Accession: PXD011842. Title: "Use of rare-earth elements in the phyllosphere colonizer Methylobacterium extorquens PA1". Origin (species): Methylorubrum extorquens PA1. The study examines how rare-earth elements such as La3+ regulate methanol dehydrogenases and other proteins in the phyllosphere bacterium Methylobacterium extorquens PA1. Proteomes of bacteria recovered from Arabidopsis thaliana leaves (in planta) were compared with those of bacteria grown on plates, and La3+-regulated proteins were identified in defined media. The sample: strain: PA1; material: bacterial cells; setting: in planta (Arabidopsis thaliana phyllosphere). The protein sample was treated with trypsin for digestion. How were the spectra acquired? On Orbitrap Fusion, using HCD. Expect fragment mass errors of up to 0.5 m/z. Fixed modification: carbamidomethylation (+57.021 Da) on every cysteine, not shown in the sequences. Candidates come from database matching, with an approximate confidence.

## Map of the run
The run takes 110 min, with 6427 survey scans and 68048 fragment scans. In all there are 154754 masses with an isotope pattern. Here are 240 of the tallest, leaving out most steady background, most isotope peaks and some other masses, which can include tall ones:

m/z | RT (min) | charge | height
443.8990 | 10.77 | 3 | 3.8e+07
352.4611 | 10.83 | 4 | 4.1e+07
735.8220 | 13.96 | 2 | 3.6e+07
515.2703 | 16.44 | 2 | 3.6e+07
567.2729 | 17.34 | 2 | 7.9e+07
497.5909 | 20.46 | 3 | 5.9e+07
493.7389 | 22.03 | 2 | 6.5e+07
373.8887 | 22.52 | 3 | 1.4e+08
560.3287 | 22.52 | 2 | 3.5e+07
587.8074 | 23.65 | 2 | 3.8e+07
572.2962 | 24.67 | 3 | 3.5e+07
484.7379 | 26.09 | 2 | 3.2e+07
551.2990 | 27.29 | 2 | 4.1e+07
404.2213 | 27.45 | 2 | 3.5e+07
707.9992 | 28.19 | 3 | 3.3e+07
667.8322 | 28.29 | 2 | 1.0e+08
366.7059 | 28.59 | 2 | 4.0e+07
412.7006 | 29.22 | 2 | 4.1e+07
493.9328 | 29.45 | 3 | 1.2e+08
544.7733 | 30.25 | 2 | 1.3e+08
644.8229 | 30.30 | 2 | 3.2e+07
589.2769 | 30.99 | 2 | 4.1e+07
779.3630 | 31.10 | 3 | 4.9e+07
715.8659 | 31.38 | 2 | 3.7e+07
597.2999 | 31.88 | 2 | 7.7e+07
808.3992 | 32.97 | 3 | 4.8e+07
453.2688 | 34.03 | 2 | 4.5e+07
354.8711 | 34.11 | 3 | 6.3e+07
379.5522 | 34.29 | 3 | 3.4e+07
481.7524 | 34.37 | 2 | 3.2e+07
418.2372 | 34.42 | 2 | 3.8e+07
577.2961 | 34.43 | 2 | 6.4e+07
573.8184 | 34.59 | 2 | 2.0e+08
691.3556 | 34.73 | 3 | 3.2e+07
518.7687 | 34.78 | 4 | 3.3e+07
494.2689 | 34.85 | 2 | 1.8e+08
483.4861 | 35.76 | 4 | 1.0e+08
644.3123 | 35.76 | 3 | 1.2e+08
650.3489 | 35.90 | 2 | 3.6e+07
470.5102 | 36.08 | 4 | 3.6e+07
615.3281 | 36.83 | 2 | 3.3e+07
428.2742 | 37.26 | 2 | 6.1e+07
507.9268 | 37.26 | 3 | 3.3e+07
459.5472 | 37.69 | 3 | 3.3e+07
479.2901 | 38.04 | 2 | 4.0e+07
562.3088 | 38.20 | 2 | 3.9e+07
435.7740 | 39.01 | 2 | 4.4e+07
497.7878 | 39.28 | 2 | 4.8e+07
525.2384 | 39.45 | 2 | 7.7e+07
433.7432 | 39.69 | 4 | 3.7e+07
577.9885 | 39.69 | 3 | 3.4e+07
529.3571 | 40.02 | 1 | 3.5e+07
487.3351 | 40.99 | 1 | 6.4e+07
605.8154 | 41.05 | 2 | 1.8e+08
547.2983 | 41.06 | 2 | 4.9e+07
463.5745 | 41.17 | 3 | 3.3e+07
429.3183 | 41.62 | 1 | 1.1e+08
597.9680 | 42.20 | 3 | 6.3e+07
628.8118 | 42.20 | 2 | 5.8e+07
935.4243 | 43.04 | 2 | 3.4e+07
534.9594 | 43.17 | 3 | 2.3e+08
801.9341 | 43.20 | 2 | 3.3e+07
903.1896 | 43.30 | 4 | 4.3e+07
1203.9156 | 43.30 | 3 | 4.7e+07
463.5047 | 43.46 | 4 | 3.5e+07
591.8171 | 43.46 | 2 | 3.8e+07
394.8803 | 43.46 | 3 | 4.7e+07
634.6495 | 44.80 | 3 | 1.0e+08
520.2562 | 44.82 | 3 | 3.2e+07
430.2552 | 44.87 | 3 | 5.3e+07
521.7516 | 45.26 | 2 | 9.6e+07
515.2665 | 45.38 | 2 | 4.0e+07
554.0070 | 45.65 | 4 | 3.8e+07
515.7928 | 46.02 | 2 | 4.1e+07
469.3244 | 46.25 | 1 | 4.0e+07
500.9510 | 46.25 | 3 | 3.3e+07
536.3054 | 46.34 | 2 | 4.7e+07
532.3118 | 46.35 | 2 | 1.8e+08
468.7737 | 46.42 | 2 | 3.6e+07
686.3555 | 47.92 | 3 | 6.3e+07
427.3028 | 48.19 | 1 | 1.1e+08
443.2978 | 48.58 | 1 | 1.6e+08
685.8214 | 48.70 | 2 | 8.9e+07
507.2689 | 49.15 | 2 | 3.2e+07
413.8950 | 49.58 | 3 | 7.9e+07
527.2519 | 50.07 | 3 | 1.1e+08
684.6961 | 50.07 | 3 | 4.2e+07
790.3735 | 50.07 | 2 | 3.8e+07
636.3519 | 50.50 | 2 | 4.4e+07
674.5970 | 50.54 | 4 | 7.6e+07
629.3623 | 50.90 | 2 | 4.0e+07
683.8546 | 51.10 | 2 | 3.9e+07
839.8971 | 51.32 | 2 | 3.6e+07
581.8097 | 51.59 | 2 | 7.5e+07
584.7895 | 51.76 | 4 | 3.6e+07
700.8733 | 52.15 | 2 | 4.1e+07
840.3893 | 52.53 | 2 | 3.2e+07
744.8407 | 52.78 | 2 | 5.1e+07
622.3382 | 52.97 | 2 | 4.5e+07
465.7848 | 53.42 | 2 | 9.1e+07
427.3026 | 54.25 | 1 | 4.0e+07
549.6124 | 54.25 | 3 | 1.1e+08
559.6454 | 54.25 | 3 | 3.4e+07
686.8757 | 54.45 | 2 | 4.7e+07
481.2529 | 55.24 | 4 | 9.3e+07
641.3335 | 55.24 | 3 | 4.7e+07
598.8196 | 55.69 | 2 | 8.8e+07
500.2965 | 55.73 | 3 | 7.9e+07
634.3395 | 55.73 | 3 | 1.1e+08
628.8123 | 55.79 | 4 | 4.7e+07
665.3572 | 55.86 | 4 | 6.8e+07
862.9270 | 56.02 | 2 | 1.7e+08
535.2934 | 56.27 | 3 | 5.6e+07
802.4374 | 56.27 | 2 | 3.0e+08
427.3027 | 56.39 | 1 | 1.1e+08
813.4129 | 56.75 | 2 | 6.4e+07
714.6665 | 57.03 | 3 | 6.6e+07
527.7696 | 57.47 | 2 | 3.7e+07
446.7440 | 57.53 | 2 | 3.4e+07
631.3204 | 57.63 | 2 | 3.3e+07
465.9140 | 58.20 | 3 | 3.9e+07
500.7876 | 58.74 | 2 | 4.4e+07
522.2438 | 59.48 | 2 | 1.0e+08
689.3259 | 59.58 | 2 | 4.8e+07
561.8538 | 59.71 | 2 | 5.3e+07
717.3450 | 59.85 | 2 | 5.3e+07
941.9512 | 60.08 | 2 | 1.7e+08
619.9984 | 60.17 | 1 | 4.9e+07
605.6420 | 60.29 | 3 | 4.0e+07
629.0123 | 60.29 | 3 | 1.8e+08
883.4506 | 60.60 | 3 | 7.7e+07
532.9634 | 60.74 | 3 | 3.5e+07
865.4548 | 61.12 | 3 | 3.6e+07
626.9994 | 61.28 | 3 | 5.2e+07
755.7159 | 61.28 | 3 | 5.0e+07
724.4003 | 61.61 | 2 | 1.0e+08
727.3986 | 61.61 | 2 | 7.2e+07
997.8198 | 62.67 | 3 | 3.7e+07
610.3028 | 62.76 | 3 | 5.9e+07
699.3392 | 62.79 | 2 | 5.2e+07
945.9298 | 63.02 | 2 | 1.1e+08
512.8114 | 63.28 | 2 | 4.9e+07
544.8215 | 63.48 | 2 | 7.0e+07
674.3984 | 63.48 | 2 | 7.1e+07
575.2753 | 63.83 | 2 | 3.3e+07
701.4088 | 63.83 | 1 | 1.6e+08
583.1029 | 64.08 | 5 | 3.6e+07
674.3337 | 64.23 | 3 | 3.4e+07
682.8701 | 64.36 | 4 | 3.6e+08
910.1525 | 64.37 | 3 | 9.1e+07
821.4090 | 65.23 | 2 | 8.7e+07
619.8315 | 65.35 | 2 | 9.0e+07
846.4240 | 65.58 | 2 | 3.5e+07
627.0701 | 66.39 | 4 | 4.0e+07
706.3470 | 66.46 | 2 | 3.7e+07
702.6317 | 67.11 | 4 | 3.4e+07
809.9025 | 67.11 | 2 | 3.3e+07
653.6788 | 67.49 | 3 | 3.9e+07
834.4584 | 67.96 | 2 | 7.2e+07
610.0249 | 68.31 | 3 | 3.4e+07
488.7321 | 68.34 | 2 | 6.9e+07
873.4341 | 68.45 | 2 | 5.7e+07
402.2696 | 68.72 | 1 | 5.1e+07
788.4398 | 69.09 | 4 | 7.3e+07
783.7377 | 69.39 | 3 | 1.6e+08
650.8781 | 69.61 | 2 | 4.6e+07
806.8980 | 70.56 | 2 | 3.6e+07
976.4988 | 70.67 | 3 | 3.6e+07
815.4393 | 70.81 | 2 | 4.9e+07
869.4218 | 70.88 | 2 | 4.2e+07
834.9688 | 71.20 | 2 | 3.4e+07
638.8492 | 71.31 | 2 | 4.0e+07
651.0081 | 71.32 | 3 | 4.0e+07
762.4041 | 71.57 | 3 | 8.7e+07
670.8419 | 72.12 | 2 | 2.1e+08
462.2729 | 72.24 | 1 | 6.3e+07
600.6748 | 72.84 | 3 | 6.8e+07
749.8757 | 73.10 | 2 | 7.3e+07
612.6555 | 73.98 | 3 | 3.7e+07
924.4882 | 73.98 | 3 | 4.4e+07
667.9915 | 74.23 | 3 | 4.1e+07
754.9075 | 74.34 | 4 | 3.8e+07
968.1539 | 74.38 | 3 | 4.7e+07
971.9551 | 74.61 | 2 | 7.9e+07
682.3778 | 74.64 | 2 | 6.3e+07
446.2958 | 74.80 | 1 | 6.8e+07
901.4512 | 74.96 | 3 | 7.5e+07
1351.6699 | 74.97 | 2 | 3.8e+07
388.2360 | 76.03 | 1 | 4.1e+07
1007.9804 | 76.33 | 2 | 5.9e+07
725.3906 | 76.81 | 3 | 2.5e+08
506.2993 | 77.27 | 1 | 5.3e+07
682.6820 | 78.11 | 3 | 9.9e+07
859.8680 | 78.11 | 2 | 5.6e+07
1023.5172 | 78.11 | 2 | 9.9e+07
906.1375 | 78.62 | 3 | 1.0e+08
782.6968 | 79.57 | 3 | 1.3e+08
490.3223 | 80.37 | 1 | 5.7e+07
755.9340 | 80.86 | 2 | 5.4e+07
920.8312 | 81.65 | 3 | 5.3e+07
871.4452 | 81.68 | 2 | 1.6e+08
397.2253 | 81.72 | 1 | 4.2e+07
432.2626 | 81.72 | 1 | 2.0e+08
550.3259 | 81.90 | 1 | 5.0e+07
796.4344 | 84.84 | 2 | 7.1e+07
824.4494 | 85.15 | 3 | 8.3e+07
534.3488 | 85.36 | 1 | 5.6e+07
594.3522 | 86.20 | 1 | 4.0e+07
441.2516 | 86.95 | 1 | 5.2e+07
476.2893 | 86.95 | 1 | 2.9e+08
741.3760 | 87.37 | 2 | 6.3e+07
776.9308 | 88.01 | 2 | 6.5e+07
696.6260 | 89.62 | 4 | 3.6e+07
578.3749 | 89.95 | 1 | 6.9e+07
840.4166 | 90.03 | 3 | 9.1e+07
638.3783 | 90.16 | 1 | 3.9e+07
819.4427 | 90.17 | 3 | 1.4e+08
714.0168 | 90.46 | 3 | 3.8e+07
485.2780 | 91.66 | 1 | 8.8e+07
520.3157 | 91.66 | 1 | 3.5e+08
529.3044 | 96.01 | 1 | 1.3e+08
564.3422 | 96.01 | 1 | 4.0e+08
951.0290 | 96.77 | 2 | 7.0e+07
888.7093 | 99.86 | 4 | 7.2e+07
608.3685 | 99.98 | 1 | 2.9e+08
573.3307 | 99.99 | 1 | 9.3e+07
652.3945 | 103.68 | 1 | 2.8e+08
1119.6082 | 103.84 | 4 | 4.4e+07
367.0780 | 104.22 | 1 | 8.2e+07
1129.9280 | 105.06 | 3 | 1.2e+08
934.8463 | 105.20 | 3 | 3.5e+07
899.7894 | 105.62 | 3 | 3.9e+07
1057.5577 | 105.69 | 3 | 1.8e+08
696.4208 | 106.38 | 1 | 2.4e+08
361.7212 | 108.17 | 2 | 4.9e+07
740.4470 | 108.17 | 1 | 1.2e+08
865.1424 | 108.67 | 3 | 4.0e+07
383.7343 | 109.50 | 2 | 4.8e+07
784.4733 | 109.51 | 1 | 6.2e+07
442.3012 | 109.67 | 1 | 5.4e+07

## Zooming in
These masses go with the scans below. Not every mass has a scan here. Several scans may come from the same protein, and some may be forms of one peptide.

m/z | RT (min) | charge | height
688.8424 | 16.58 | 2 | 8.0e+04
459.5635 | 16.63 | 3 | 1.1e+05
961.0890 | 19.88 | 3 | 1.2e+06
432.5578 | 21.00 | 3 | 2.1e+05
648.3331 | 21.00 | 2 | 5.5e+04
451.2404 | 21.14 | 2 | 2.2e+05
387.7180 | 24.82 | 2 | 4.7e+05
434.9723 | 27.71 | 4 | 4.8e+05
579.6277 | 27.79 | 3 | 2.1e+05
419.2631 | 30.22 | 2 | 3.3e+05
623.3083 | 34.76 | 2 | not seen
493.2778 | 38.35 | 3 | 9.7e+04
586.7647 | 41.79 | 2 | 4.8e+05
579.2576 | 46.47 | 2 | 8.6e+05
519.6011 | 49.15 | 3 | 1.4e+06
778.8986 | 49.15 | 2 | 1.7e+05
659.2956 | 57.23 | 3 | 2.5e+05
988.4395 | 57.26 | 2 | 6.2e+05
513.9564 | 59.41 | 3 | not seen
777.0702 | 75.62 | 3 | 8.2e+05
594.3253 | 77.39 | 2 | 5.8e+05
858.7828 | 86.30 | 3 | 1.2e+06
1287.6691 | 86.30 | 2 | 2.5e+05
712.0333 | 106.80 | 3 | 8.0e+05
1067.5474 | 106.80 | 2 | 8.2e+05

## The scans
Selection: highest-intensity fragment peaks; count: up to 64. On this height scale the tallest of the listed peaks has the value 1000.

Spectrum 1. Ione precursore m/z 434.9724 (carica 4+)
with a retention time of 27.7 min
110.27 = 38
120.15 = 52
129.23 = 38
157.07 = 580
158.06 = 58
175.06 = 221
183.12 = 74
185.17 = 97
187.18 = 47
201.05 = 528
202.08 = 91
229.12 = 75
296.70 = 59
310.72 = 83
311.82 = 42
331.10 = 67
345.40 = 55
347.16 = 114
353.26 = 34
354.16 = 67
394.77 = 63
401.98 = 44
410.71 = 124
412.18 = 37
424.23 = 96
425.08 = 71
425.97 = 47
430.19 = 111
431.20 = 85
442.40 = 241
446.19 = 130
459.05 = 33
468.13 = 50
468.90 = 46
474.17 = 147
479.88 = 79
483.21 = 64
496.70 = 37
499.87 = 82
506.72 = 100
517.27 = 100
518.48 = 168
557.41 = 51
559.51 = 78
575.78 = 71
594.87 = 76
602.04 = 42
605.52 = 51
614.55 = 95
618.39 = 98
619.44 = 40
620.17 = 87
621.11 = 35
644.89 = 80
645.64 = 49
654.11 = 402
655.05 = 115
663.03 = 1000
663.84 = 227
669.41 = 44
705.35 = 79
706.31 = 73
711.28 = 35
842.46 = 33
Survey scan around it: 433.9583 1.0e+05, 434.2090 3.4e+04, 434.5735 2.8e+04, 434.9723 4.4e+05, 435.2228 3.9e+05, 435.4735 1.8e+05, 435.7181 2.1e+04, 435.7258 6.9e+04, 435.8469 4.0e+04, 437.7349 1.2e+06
Annotation:
m/z 175.06: y1
m/z 347.16: y3
m/z 446.19: y4
m/z 517.27: y5
m/z 618.39: y6
m/z 705.35: y7
m/z 842.46: y8
m/z 557.41: y10^2+
m/z 614.55: y11^2+
m/z 663.03: y12^2+
m/z 442.40: y12^3+
m/z 518.48: y14^3+
m/z 185.17: b2
m/z 157.07: y1-H2O or a2
m/z 619.44: y6 13C
Proposed peptide: ALDLPNRDHSTAVGDR [0.99]
Protein: Alpha/beta hydrolase (BK022_10695, A0A1S1P105, Methylorubrum extorquens)

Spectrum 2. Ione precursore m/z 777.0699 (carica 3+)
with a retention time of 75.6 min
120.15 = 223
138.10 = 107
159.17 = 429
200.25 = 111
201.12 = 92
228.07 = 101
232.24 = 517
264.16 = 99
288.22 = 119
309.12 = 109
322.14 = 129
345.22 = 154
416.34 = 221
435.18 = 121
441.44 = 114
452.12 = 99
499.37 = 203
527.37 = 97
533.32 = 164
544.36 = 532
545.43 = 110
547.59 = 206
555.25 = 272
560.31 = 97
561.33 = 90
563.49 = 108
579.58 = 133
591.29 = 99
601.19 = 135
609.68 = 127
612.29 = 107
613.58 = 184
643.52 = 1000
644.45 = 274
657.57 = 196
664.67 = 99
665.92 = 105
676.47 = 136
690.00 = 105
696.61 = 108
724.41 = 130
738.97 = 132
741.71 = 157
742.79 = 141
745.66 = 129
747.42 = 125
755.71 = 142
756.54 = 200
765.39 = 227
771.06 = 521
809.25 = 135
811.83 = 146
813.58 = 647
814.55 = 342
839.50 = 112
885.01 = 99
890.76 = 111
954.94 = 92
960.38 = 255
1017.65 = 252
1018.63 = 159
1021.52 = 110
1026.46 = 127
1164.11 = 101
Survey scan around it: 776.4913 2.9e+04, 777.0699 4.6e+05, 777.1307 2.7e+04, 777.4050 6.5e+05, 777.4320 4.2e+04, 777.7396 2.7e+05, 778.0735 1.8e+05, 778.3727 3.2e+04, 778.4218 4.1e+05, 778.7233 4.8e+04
Annotation:
m/z 232.24: y2
m/z 345.22: y3
m/z 416.34: y4
m/z 544.36: y5
m/z 643.52: y6
m/z 756.54: y7
m/z 813.58: y8
m/z 1017.65: y10
m/z 591.29: b6
m/z 747.42: b8
m/z 527.37: y5-NH3
m/z 159.17: a2
m/z 771.06: precursor-H2O^3+
m/z 120.15: imm(F)
m/z 545.43: y5 13C
m/z 644.45: y6 13C
m/z 814.55: y8 13C
m/z 1018.63: y10 13C
Proposed peptide: SVPAHVVGYDGETGFGLVQALGR [0.99]
Protein: Serine protease (KEC54_21925, A0AAX3WDS5, Methylorubrum extorquens)

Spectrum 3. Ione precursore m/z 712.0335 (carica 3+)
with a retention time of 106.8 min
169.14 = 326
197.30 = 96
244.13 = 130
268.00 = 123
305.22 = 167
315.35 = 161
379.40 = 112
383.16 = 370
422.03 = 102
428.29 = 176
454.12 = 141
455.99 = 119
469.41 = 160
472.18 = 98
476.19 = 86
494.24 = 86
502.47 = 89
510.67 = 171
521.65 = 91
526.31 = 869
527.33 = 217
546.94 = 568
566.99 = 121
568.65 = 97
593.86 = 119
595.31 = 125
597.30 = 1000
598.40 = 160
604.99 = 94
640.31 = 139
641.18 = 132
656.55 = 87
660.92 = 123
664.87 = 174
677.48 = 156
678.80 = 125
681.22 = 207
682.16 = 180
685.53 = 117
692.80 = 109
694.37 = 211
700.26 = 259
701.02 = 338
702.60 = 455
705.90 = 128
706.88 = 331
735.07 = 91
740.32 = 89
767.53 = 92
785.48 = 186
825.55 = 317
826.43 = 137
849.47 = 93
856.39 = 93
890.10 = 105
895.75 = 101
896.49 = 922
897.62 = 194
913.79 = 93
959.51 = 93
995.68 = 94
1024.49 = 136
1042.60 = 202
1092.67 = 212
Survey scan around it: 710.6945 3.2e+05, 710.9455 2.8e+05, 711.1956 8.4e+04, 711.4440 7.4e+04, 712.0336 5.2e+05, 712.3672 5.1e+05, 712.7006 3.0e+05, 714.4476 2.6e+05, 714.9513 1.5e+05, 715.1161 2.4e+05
Annotation:
m/z 469.41: y3
m/z 526.31: y4
m/z 597.30: y5
m/z 825.55: y7
m/z 896.49: y8
m/z 995.68: y9
m/z 1092.67: y10
m/z 546.94: y10^2+
m/z 244.13: b3
m/z 785.48: b8
m/z 1042.60: b11
m/z 305.22: y2-NH3
m/z 428.29: a5
m/z 527.33: y4 13C
m/z 598.40: y5 13C
m/z 826.43: y7 13C
m/z 897.62: y8 13C
Proposed peptide: AGDVLTEVAGEPVADLAGFFR [0.99]
Protein: Serine protease (KEC54_21925, A0AAX3WDS5, Methylorubrum extorquens)

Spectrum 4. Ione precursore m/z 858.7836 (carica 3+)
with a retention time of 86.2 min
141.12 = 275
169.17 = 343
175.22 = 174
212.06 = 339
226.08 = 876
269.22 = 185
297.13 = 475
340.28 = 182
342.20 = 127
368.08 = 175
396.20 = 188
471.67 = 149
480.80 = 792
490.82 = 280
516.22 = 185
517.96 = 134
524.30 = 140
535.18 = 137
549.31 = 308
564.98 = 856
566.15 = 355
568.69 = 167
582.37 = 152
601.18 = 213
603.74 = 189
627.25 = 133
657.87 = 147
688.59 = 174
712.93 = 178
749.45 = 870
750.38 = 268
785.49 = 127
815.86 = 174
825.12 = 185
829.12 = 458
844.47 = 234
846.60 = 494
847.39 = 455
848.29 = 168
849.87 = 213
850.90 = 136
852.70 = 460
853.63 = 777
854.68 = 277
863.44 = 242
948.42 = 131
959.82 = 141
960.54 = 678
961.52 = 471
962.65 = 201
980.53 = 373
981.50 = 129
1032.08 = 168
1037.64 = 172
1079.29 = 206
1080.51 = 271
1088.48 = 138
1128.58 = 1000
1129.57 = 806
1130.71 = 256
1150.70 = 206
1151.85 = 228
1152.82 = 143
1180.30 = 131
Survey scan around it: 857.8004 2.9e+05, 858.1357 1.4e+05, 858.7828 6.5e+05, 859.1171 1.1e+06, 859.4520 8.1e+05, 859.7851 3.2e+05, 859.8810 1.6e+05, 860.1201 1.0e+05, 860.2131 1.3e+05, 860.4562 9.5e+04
Annotation:
m/z 175.22: y1
m/z 749.45: y7
m/z 863.44: y8
m/z 960.54: y9
m/z 480.80: y9^2+
m/z 1128.58: y11
m/z 564.98: y11^2+
m/z 712.93: y15^2+
m/z 396.20: b4
m/z 1150.70: b12
m/z 688.59: b15^2+
m/z 549.31: b6-NH3
m/z 852.70: precursor-H2O^3+
m/z 750.38: y7 13C
m/z 961.52: y9 13C
m/z 1129.57: y11 13C
Proposed peptide: GLPQGIAEALEAPAGAPAPNPTAASFR [0.90]
Protein: Alpha/beta hydrolase (BK022_10695, A0A1S1P105, Methylorubrum extorquens)

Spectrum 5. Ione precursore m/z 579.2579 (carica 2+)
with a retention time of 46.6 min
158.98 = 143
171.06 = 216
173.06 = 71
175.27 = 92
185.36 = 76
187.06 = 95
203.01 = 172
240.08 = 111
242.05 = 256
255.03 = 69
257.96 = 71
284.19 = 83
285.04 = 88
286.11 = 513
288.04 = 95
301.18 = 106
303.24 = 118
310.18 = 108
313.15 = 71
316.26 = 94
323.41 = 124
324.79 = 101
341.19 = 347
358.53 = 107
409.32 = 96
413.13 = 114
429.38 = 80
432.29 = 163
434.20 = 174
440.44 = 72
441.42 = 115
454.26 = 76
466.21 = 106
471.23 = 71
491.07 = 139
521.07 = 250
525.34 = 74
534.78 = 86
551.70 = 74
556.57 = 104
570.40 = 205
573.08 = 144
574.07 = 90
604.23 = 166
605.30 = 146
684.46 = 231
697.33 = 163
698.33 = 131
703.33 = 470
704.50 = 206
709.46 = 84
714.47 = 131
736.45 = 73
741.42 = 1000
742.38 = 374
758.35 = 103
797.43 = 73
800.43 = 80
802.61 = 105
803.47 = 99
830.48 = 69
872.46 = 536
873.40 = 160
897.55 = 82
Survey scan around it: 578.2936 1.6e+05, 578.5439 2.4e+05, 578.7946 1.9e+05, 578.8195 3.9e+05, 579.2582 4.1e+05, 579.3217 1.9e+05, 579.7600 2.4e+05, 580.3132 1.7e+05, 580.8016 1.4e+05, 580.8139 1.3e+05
Annotation:
m/z 175.27: y1
m/z 303.24: y3
m/z 434.20: y4
m/z 684.46: y6
m/z 741.42: y7
m/z 872.46: y8
m/z 187.06: b2
m/z 286.11: b3
m/z 158.98: a2
m/z 570.40: precursor-H2O^2+
m/z 742.38: y7 13C
m/z 873.40: y8 13C
Proposed peptide: ADVMGYSMGAR [0.99]
Protein: Alpha/beta hydrolase (BK022_10695, A0A1S1P105, Methylorubrum extorquens)

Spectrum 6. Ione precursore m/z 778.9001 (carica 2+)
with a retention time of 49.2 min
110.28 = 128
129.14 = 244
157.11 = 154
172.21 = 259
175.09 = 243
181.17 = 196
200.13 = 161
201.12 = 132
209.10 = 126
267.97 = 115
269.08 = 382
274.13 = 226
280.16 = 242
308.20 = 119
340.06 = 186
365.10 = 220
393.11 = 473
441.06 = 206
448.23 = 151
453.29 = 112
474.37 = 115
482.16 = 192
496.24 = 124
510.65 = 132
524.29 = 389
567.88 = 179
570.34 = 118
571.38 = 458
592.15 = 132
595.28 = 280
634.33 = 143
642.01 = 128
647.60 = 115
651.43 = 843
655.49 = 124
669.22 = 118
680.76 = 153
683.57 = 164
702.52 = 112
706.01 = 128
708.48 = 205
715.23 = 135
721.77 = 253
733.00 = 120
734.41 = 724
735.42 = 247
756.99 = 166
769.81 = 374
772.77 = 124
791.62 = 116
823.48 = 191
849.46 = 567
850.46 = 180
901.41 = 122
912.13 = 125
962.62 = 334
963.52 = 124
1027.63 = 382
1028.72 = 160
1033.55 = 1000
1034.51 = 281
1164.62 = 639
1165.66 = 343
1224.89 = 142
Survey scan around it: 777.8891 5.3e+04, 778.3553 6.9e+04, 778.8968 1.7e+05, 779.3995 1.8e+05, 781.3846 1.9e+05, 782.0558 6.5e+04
Annotation:
m/z 175.09: y1
m/z 274.13: y2
m/z 474.37: y4
m/z 571.38: y5
m/z 734.41: y6
m/z 849.46: y7
m/z 962.62: y8
m/z 1033.55: y9
m/z 1164.62: y10
m/z 651.43: y11^2+
m/z 393.11: b4
m/z 524.29: b5
m/z 595.28: b6
m/z 708.48: b7
m/z 823.48: b8
m/z 496.24: a5
m/z 157.11: y1-H2O or a2
m/z 769.81: precursor-H2O^2+
m/z 735.42: y6 13C
m/z 850.46: y7 13C
m/z 963.52: y8 13C
m/z 1034.51: y9 13C
m/z 1165.66: y10 13C
Proposed peptide: IAAHMALDYPAEVR [0.99]
Protein: Alpha/beta hydrolase (BK022_10695, A0A1S1P105, Methylorubrum extorquens)

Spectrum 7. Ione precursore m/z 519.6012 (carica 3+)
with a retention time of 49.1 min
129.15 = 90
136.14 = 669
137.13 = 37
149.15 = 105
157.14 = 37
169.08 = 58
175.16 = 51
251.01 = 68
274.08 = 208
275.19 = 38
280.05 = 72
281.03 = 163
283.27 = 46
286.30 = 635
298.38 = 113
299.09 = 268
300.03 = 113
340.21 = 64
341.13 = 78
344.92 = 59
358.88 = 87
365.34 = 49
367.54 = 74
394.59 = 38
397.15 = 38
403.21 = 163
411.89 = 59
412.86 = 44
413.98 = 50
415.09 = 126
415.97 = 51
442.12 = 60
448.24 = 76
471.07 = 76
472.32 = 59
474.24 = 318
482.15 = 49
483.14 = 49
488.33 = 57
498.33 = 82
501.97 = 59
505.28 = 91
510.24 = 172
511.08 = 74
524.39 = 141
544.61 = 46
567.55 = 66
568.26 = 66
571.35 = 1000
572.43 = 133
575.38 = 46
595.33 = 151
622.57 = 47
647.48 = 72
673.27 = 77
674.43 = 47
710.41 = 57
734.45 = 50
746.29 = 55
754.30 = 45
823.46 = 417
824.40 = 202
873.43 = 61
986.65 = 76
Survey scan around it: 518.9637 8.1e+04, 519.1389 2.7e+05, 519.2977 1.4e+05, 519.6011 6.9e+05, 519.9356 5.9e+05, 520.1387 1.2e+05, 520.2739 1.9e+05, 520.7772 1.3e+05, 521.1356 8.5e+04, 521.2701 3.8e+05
Same neutral mass as scan 6, at another charge and at about the same time. The peaks in common include that scan's b5, b6, b8, y1, y2, y4, y5 and y6.
Annotation:
m/z 175.16: y1
m/z 274.08: y2
m/z 403.21: y3
m/z 474.24: y4
m/z 571.35: y5
m/z 286.30: y5^2+
m/z 734.45: y6
m/z 524.39: b5
m/z 595.33: b6
m/z 298.38: b6^2+
m/z 823.46: b8
m/z 986.65: b9
m/z 136.14: imm(Y)
m/z 572.43: y5 13C
m/z 824.40: b8 13C
Proposed peptide: IAAHMALDYPAEVR [0.99]
Protein: Alpha/beta hydrolase (BK022_10695, A0A1S1P105, Methylorubrum extorquens)

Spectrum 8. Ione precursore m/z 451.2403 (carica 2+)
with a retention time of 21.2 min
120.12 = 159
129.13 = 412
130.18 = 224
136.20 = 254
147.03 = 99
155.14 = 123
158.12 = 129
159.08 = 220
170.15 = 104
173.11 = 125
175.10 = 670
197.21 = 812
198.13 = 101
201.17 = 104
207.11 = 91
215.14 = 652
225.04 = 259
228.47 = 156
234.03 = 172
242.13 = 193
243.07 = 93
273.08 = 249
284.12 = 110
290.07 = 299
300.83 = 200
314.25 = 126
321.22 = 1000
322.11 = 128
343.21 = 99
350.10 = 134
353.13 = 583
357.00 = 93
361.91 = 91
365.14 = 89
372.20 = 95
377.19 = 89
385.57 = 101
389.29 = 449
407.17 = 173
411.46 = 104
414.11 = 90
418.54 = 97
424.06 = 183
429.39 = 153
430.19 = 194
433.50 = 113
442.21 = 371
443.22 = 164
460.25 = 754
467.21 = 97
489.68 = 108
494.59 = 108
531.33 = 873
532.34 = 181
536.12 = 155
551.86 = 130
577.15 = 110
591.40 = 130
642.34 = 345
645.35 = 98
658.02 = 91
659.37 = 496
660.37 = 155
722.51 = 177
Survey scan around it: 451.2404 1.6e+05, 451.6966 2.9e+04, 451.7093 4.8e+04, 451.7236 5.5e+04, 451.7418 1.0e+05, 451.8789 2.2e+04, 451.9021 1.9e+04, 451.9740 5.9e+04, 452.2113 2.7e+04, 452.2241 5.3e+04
Annotation:
m/z 175.10: y1
m/z 290.07: y2
m/z 389.29: y3
m/z 460.25: y4
m/z 531.33: y5
m/z 659.37: y6
m/z 158.12: y1-NH3
m/z 273.08: y2-NH3
m/z 372.20: y3-NH3
m/z 225.04: b2-H2O
m/z 353.13: b3-H2O
m/z 215.14: a2
m/z 343.21: a3
m/z 532.34: y5 13C
m/z 660.37: y6 13C
Proposed peptide: ELQAAVDR [0.99]
Protein: Flagellar motor protein MotB (Modular protein) (TK0001_3509, A0A2N9ARY2, Methylorubrum extorquens)

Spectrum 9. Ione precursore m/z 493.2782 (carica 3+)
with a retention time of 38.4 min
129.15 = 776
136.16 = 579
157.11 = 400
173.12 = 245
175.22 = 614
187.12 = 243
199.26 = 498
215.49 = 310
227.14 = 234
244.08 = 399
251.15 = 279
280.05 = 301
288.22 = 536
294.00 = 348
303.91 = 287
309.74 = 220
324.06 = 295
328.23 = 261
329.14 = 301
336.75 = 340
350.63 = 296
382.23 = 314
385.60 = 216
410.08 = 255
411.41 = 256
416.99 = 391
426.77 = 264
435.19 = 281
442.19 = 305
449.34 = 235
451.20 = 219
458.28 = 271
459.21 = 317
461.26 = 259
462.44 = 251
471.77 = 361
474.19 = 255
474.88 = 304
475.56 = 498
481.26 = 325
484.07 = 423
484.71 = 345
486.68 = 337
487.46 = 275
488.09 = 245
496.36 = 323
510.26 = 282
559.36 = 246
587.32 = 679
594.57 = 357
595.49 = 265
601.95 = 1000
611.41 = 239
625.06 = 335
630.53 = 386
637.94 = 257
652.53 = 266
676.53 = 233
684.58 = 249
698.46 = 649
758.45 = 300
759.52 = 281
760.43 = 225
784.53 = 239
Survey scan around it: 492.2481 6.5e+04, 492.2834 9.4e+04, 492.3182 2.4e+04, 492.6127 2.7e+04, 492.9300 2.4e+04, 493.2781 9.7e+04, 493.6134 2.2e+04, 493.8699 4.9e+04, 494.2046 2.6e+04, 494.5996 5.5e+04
Annotation: -
Proposed peptide: unidentified

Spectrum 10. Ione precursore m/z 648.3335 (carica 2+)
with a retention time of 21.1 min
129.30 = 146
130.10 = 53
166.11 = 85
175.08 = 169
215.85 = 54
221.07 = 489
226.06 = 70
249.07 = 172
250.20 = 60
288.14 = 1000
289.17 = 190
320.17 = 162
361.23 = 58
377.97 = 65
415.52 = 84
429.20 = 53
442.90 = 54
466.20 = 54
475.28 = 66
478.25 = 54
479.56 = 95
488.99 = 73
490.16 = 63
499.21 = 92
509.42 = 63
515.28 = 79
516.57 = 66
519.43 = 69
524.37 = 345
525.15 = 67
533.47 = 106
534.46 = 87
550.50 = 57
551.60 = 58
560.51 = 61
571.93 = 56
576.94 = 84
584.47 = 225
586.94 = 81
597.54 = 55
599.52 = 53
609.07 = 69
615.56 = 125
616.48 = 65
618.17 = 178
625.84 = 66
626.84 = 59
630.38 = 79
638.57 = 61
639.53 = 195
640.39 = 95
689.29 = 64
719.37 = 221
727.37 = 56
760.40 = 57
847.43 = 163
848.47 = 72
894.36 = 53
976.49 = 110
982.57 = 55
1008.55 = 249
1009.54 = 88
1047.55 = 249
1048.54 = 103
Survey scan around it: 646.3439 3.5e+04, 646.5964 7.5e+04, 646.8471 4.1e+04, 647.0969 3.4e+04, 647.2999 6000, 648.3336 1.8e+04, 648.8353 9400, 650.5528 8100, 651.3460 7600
Annotation:
m/z 175.08: y1
m/z 288.14: y2
m/z 719.37: y6
m/z 847.43: y7
m/z 976.49: y8
m/z 1047.55: y9
m/z 524.37: y9^2+
m/z 249.07: b2
m/z 320.17: b3
m/z 1008.55: b9
m/z 221.07: a2
m/z 639.53: precursor-H2O^2+
m/z 848.47: y7 13C
m/z 1009.54: b9 13C
m/z 1048.54: y9 13C
Proposed peptide: TFAEQTKSDLR [0.99]
Protein: Alpha/beta hydrolase (BK022_10695, A0A1S1P105, Methylorubrum extorquens)

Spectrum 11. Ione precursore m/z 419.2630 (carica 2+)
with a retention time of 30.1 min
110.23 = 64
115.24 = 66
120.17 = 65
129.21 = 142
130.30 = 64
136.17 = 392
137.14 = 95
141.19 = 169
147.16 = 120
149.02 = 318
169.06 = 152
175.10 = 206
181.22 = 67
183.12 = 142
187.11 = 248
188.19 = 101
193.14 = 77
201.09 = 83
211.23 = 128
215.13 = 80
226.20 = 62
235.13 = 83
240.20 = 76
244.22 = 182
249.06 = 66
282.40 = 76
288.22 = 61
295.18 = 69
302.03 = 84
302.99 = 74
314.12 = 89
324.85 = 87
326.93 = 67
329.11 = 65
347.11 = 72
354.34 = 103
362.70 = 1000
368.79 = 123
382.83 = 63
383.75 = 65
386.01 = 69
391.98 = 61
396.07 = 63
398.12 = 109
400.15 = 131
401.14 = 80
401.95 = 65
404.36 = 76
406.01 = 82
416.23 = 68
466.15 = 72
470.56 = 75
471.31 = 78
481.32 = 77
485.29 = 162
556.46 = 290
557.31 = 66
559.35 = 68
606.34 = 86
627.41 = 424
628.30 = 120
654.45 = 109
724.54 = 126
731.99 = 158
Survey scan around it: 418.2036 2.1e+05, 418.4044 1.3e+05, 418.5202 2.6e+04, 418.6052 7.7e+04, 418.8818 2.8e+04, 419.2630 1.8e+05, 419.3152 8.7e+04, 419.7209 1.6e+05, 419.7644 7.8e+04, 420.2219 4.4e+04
Annotation:
m/z 147.16: y1
m/z 244.22: y2
m/z 485.29: y4
m/z 556.46: y5
m/z 627.41: y6
m/z 724.54: y7
m/z 362.70: y7^2+
m/z 211.23: b2
m/z 129.21: y1-H2O
m/z 226.20: y2-H2O
m/z 193.14: b2-H2O
m/z 183.12: a2
m/z 557.31: y5 13C
m/z 628.30: y6 13C
Proposed peptide: IPAALQPK [0.99]
Protein: Serine protease (KEC54_21925, A0AAX3WDS5, Methylorubrum extorquens)

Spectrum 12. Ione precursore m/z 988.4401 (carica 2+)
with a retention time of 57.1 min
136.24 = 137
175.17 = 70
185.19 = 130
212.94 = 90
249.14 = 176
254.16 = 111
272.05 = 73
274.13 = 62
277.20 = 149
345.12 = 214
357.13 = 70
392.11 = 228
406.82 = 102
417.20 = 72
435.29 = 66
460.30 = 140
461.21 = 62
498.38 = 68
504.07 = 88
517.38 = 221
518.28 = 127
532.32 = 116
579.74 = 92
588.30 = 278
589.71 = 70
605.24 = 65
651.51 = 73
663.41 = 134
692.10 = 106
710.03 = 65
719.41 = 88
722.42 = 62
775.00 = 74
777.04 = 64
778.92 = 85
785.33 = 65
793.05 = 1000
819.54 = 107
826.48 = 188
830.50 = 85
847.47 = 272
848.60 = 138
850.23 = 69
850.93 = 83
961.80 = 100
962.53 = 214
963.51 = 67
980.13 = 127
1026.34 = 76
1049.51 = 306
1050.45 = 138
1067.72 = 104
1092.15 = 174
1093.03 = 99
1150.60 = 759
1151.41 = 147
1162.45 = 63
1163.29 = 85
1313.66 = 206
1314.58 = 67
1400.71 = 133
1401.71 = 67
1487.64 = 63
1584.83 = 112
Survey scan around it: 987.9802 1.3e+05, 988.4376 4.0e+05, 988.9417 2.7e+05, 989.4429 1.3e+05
Annotation:
m/z 175.17: y1
m/z 274.13: y2
m/z 460.30: y4
m/z 517.38: y5
m/z 588.30: y6
m/z 719.41: y7
m/z 847.47: y8
m/z 962.53: y9
m/z 1049.51: y10
m/z 1150.60: y11
m/z 1313.66: y12
m/z 1400.71: y13
m/z 1584.83: y15
m/z 793.05: y15^2+
m/z 277.20: b2
m/z 392.11: b3
m/z 663.41: b6
m/z 826.48: b7
m/z 830.50: y8-NH3
m/z 692.10: y13-H2O^2+
m/z 249.14: a2
m/z 136.24: imm(Y)
m/z 848.60: y8 13C
m/z 963.51: y9 13C
m/z 1050.45: y10 13C
m/z 1151.41: y11 13C
m/z 1314.58: y12 13C
m/z 1401.71: y13 13C
Proposed peptide: LYDP[+15.9949]ASYTSDQMAGDAVR [0.99]
Protein: a variant or close relative of Alpha/beta hydrolase (BK022_10695, A0A1S1P105, Methylorubrum extorquens)

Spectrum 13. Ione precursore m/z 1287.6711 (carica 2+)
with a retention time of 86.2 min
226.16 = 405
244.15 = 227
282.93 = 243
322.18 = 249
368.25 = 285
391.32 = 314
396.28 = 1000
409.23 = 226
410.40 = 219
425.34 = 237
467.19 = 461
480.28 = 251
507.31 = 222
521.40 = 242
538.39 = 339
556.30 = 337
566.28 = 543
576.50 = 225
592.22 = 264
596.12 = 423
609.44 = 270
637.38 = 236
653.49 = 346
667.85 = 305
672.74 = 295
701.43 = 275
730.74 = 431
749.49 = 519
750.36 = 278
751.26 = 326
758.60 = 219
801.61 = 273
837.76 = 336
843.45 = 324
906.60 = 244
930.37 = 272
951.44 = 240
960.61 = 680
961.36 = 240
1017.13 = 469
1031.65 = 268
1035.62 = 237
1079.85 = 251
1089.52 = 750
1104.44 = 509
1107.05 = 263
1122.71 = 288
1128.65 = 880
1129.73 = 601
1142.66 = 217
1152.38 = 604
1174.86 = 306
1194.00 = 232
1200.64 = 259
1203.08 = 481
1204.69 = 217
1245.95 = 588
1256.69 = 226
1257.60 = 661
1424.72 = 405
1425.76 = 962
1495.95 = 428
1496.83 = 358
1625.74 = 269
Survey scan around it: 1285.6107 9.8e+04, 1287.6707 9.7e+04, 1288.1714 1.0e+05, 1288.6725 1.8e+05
Same neutral mass as scan 4, at another charge and at about the same time. Shared peaks include that scan's b4, y7, y9 and y11.
Annotation:
m/z 322.18: y2
m/z 409.23: y3
m/z 480.28: y4
m/z 749.49: y7
m/z 960.61: y9
m/z 1031.65: y10
m/z 1128.65: y11
m/z 1256.69: y13
m/z 1424.72: y15
m/z 1495.95: y16
m/z 1203.08: y25^2+
m/z 396.28: b4
m/z 566.28: b6
m/z 637.38: b7
m/z 837.76: b9
m/z 1079.85: b11
m/z 368.25: a4
m/z 425.34: a5
m/z 538.39: a6
m/z 609.44: a7
m/z 1122.71: a12
m/z 750.36: y7 13C
m/z 1129.73: y11 13C
m/z 1496.83: y16 13C
Proposed peptide: GLPQGIAEALEAPAGAPAPNPTAASFR [0.99]
Protein: Alpha/beta hydrolase (BK022_10695, A0A1S1P105, Methylorubrum extorquens)

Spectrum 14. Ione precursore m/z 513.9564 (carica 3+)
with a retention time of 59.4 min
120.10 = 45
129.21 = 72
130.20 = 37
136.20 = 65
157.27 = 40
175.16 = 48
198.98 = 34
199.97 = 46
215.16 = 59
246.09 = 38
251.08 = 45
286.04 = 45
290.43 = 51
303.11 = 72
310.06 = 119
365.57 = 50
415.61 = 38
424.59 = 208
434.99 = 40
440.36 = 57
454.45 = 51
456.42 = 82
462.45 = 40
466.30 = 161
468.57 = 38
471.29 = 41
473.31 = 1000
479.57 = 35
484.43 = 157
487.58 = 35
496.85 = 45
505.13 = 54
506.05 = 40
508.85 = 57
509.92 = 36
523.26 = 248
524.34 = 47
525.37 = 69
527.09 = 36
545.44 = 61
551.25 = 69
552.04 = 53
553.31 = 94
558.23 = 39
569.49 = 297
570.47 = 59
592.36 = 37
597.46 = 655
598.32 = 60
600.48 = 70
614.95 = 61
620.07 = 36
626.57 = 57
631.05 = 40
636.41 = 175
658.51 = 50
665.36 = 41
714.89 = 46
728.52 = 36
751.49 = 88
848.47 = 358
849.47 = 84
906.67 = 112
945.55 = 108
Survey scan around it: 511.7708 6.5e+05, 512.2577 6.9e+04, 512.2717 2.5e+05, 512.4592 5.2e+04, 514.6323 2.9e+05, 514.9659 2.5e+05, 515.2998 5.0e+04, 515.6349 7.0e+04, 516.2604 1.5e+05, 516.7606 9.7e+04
Annotation: -
Proposed peptide: unassigned

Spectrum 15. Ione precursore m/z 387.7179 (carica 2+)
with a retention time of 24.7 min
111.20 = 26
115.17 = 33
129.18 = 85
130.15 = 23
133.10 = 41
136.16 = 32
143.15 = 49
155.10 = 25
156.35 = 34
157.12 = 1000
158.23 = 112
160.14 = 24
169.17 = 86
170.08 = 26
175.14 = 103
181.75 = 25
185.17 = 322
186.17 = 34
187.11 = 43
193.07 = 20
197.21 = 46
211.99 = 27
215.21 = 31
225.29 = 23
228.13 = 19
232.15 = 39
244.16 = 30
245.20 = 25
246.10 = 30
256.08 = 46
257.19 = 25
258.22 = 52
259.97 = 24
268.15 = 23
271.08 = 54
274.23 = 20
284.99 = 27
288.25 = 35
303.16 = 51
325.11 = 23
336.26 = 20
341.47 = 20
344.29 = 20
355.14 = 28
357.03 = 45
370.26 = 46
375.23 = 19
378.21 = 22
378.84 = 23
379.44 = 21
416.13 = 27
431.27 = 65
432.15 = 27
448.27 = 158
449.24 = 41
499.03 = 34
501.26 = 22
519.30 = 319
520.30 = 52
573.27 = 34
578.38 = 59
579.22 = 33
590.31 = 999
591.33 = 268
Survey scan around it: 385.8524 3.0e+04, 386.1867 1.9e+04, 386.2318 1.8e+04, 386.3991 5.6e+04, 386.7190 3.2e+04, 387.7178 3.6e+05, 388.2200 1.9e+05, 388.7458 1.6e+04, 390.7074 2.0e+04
Annotation:
m/z 175.14: y1
m/z 288.25: y2
m/z 448.27: y3
m/z 519.30: y4
m/z 590.31: y5
m/z 185.17: b2
m/z 431.27: y3-NH3
m/z 573.27: y5-NH3
m/z 157.12: a2
m/z 449.24: y3 13C
m/z 520.30: y4 13C
m/z 591.33: y5 13C
Proposed peptide: ALAACIR [0.85]; or none of these [0.15]
Protein: Alpha/beta hydrolase (BK022_10695, A0A1S1P105, Methylorubrum extorquens)

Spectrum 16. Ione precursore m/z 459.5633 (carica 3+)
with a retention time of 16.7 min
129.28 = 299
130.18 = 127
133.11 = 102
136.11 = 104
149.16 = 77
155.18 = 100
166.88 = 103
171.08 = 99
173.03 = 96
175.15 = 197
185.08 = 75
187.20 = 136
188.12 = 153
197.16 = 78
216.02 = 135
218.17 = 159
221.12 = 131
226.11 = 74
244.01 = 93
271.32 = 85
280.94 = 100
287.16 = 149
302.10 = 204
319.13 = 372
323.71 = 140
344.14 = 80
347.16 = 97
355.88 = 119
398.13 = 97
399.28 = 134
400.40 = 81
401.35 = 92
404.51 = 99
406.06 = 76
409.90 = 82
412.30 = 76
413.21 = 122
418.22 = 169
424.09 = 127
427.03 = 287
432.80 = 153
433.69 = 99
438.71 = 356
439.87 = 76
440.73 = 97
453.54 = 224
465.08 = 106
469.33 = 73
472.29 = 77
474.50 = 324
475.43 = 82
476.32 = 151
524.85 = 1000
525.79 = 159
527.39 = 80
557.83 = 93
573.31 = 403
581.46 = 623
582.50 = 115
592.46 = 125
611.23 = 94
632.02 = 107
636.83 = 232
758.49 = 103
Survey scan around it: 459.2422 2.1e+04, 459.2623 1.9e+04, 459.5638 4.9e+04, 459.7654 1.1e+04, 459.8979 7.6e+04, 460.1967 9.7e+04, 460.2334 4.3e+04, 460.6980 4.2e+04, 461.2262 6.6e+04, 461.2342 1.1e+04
Annotation:
m/z 175.15: y1
m/z 438.71: y7^2+
m/z 474.50: y8^2+
m/z 524.85: y9^2+
m/z 581.46: y10^2+
m/z 632.02: y11^2+
m/z 216.02: b2
m/z 412.30: b4-H2O
m/z 413.21: b4-NH3
m/z 188.12: a2
Proposed peptide: NTLTATEAERDR [0.99]
Protein: Flagellar motor protein MotB (Modular protein) (TK0001_3509, A0A2N9ARY2, Methylorubrum extorquens)

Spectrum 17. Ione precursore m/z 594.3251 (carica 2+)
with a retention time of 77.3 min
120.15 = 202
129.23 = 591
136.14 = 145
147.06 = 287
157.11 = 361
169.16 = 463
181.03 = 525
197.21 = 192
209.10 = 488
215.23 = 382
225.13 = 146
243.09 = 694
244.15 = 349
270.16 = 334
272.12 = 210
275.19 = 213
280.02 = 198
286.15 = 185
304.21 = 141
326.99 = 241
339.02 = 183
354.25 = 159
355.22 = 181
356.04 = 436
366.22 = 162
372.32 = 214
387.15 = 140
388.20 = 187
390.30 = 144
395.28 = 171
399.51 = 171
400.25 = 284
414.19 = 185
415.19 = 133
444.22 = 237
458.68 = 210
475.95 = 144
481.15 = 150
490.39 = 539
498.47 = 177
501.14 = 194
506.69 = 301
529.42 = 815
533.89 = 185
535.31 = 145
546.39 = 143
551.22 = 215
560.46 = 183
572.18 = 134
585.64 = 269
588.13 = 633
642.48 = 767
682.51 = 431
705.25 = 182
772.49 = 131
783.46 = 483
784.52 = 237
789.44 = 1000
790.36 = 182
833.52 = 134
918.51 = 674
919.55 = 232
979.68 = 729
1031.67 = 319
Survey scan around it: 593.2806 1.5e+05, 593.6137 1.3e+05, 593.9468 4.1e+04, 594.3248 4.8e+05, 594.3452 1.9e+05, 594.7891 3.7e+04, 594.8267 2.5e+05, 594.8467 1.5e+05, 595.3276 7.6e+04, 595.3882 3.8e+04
Annotation:
m/z 272.12: y2
m/z 400.25: y3
m/z 529.42: y4
m/z 642.48: y5
m/z 789.44: y6
m/z 395.28: y6^2+
m/z 918.51: y7
m/z 1031.67: y8
m/z 157.11: b2
m/z 270.16: b3
m/z 546.39: b5
m/z 129.23: a2
m/z 585.64: precursor-H2O^2+
m/z 120.15: imm(F)
m/z 790.36: y6 13C
m/z 919.55: y7 13C
Proposed peptide: GVLEFLEQRP [0.99]
Protein: Alpha/beta hydrolase (BK022_10695, A0A1S1P105, Methylorubrum extorquens)

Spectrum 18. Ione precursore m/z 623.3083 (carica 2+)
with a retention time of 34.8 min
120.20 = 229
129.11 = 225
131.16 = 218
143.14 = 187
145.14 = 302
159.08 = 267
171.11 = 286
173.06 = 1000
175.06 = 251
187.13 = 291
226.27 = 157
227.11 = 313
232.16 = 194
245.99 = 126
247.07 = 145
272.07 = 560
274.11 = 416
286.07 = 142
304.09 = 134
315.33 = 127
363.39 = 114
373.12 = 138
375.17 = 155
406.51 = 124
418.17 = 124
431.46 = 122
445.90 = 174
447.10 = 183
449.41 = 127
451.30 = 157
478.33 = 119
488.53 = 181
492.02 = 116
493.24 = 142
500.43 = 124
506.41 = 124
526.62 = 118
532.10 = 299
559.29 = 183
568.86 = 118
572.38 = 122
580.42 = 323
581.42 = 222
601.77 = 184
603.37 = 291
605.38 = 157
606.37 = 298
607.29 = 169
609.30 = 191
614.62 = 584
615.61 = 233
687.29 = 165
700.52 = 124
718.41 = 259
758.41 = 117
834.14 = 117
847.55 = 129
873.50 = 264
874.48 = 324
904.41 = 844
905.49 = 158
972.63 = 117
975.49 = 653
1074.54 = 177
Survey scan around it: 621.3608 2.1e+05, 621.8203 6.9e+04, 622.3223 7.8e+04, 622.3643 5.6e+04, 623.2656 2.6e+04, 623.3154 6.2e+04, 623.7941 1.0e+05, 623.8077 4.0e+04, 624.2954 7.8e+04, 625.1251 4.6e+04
Annotation:
m/z 175.06: y1
m/z 304.09: y2
m/z 375.17: y3
m/z 758.41: y7
m/z 873.50: y8
m/z 972.63: y9
m/z 159.08: b2
m/z 274.11: b3
m/z 373.12: b4
m/z 286.07: y2-H2O
m/z 131.16: a2
m/z 245.99: a3
m/z 559.29: y5 or b6
m/z 687.29: y6 or b7
m/z 614.62: precursor-H2O^2+
Proposed peptide: SADVDAQLAAER [0.99]
Protein: Flagellar motor protein MotB (Modular protein) (TK0001_3509, A0A2N9ARY2, Methylorubrum extorquens)

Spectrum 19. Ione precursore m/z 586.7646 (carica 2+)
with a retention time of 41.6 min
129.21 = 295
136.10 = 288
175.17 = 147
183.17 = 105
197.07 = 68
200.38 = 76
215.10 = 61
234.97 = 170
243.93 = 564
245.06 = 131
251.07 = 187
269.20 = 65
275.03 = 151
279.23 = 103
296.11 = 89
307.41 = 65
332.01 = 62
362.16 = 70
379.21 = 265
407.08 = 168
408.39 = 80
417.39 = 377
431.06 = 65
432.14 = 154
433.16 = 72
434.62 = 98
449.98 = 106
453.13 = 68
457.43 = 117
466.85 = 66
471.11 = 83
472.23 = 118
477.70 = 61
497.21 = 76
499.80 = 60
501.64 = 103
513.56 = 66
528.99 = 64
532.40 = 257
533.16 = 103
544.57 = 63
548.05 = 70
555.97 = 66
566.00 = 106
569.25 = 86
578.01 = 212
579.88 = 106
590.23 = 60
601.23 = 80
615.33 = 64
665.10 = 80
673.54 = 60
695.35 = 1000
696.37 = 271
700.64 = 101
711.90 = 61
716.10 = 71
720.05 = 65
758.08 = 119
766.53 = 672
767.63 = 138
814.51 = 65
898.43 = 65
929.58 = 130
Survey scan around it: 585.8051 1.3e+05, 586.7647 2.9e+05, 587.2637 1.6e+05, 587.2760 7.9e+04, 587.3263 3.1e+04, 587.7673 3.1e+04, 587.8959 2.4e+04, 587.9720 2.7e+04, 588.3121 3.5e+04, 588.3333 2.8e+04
Annotation:
m/z 175.17: y1
m/z 417.39: y3
m/z 532.40: y4
m/z 695.35: y5
m/z 766.53: y6
m/z 929.58: y7
m/z 129.21: b2
m/z 379.21: a4
m/z 578.01: precursor-H2O^2+
m/z 136.10: imm(Y)
m/z 696.37: y5 13C
m/z 767.63: y6 13C
Proposed peptide: AGDYAYDLER [0.99]
Protein: Serine protease (KEC54_21925, A0AAX3WDS5, Methylorubrum extorquens)

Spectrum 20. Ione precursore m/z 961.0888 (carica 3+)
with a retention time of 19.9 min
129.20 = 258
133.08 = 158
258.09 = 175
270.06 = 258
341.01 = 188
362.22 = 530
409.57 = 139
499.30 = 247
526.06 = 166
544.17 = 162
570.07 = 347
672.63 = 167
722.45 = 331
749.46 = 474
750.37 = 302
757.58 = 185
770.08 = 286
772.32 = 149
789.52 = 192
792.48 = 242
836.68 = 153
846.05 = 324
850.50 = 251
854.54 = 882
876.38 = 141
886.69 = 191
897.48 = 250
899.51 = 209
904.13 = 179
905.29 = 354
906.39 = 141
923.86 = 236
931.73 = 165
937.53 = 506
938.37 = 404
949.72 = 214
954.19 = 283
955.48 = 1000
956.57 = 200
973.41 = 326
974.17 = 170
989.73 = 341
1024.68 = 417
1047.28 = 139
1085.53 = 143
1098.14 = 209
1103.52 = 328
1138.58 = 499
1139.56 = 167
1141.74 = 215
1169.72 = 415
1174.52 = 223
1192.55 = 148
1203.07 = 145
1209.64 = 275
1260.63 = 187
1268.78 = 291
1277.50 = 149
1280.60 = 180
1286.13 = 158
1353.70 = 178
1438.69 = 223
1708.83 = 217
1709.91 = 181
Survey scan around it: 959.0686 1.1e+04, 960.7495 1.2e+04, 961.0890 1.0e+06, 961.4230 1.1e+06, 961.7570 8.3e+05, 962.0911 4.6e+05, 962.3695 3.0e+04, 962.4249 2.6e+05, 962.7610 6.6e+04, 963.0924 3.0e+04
Annotation: -
Proposed peptide: not identified

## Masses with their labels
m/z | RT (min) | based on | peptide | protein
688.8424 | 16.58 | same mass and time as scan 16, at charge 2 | NTLTATEAERDR | Flagellar motor protein MotB (Modular protein) (A0A2N9ARY2)
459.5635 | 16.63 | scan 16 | NTLTATEAERDR | Flagellar motor protein MotB (Modular protein) (A0A2N9ARY2)
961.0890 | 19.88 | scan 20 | unlabelled | -
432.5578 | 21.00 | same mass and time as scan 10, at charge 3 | TFAEQTKSDLR | Alpha/beta hydrolase (A0A1S1P105)
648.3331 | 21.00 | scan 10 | TFAEQTKSDLR | Alpha/beta hydrolase (A0A1S1P105)
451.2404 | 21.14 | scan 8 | ELQAAVDR | Flagellar motor protein MotB (Modular protein) (A0A2N9ARY2)
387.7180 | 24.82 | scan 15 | ALAACIR | Alpha/beta hydrolase (A0A1S1P105)
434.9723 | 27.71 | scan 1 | ALDLPNRDHSTAVGDR | Alpha/beta hydrolase (A0A1S1P105)
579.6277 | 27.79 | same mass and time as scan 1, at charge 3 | ALDLPNRDHSTAVGDR | Alpha/beta hydrolase (A0A1S1P105)
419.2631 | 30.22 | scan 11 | IPAALQPK | Serine protease (A0AAX3WDS5)
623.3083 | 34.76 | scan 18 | SADVDAQLAAER | Flagellar motor protein MotB (Modular protein) (A0A2N9ARY2)
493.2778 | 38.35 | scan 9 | unlabelled | -
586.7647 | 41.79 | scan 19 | AGDYAYDLER | Serine protease (A0AAX3WDS5)
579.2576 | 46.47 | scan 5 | ADVMGYSMGAR | Alpha/beta hydrolase (A0A1S1P105)
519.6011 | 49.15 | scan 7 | IAAHMALDYPAEVR | Alpha/beta hydrolase (A0A1S1P105)
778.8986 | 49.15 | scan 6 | IAAHMALDYPAEVR | Alpha/beta hydrolase (A0A1S1P105)
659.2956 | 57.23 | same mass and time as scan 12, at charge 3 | LYDP[+15.9949]ASYTSDQMAGDAVR | a variant or close relative of Alpha/beta hydrolase (A0A1S1P105)
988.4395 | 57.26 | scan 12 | LYDP[+15.9949]ASYTSDQMAGDAVR | a variant or close relative of Alpha/beta hydrolase (A0A1S1P105)
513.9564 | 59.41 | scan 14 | unlabelled | -
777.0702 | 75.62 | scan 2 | SVPAHVVGYDGETGFGLVQALGR | Serine protease (A0AAX3WDS5)
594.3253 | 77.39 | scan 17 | GVLEFLEQRP | Alpha/beta hydrolase (A0A1S1P105)
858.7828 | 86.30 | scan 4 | GLPQGIAEALEAPAGAPAPNPTAASFR | Alpha/beta hydrolase (A0A1S1P105)
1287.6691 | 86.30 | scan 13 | GLPQGIAEALEAPAGAPAPNPTAASFR | Alpha/beta hydrolase (A0A1S1P105)
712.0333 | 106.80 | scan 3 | AGDVLTEVAGEPVADLAGFFR | Serine protease (A0AAX3WDS5)
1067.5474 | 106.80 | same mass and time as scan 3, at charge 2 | AGDVLTEVAGEPVADLAGFFR | Serine protease (A0AAX3WDS5)

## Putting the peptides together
- Scans 1, 4, 5, 6, 7, 10, 12, 13, 15 and 17: 8 peptides of Alpha/beta hydrolase (BK022_10695, A0A1S1P105, Methylorubrum extorquens) or of its close relatives.
- Scans 2, 3, 11 and 19: 4 peptides of Serine protease (KEC54_21925, A0AAX3WDS5, Methylorubrum extorquens). These scans cover residues 9-26, 87-109 and 262-282 of its 324 residues.
- Scans 8, 16 and 18: 3 peptides of Flagellar motor protein MotB (Modular protein) (TK0001_3509, A0A2N9ARY2, Methylorubrum extorquens). These scans cover residues 257-264, 420-431 and 446-457 of its 670 residues.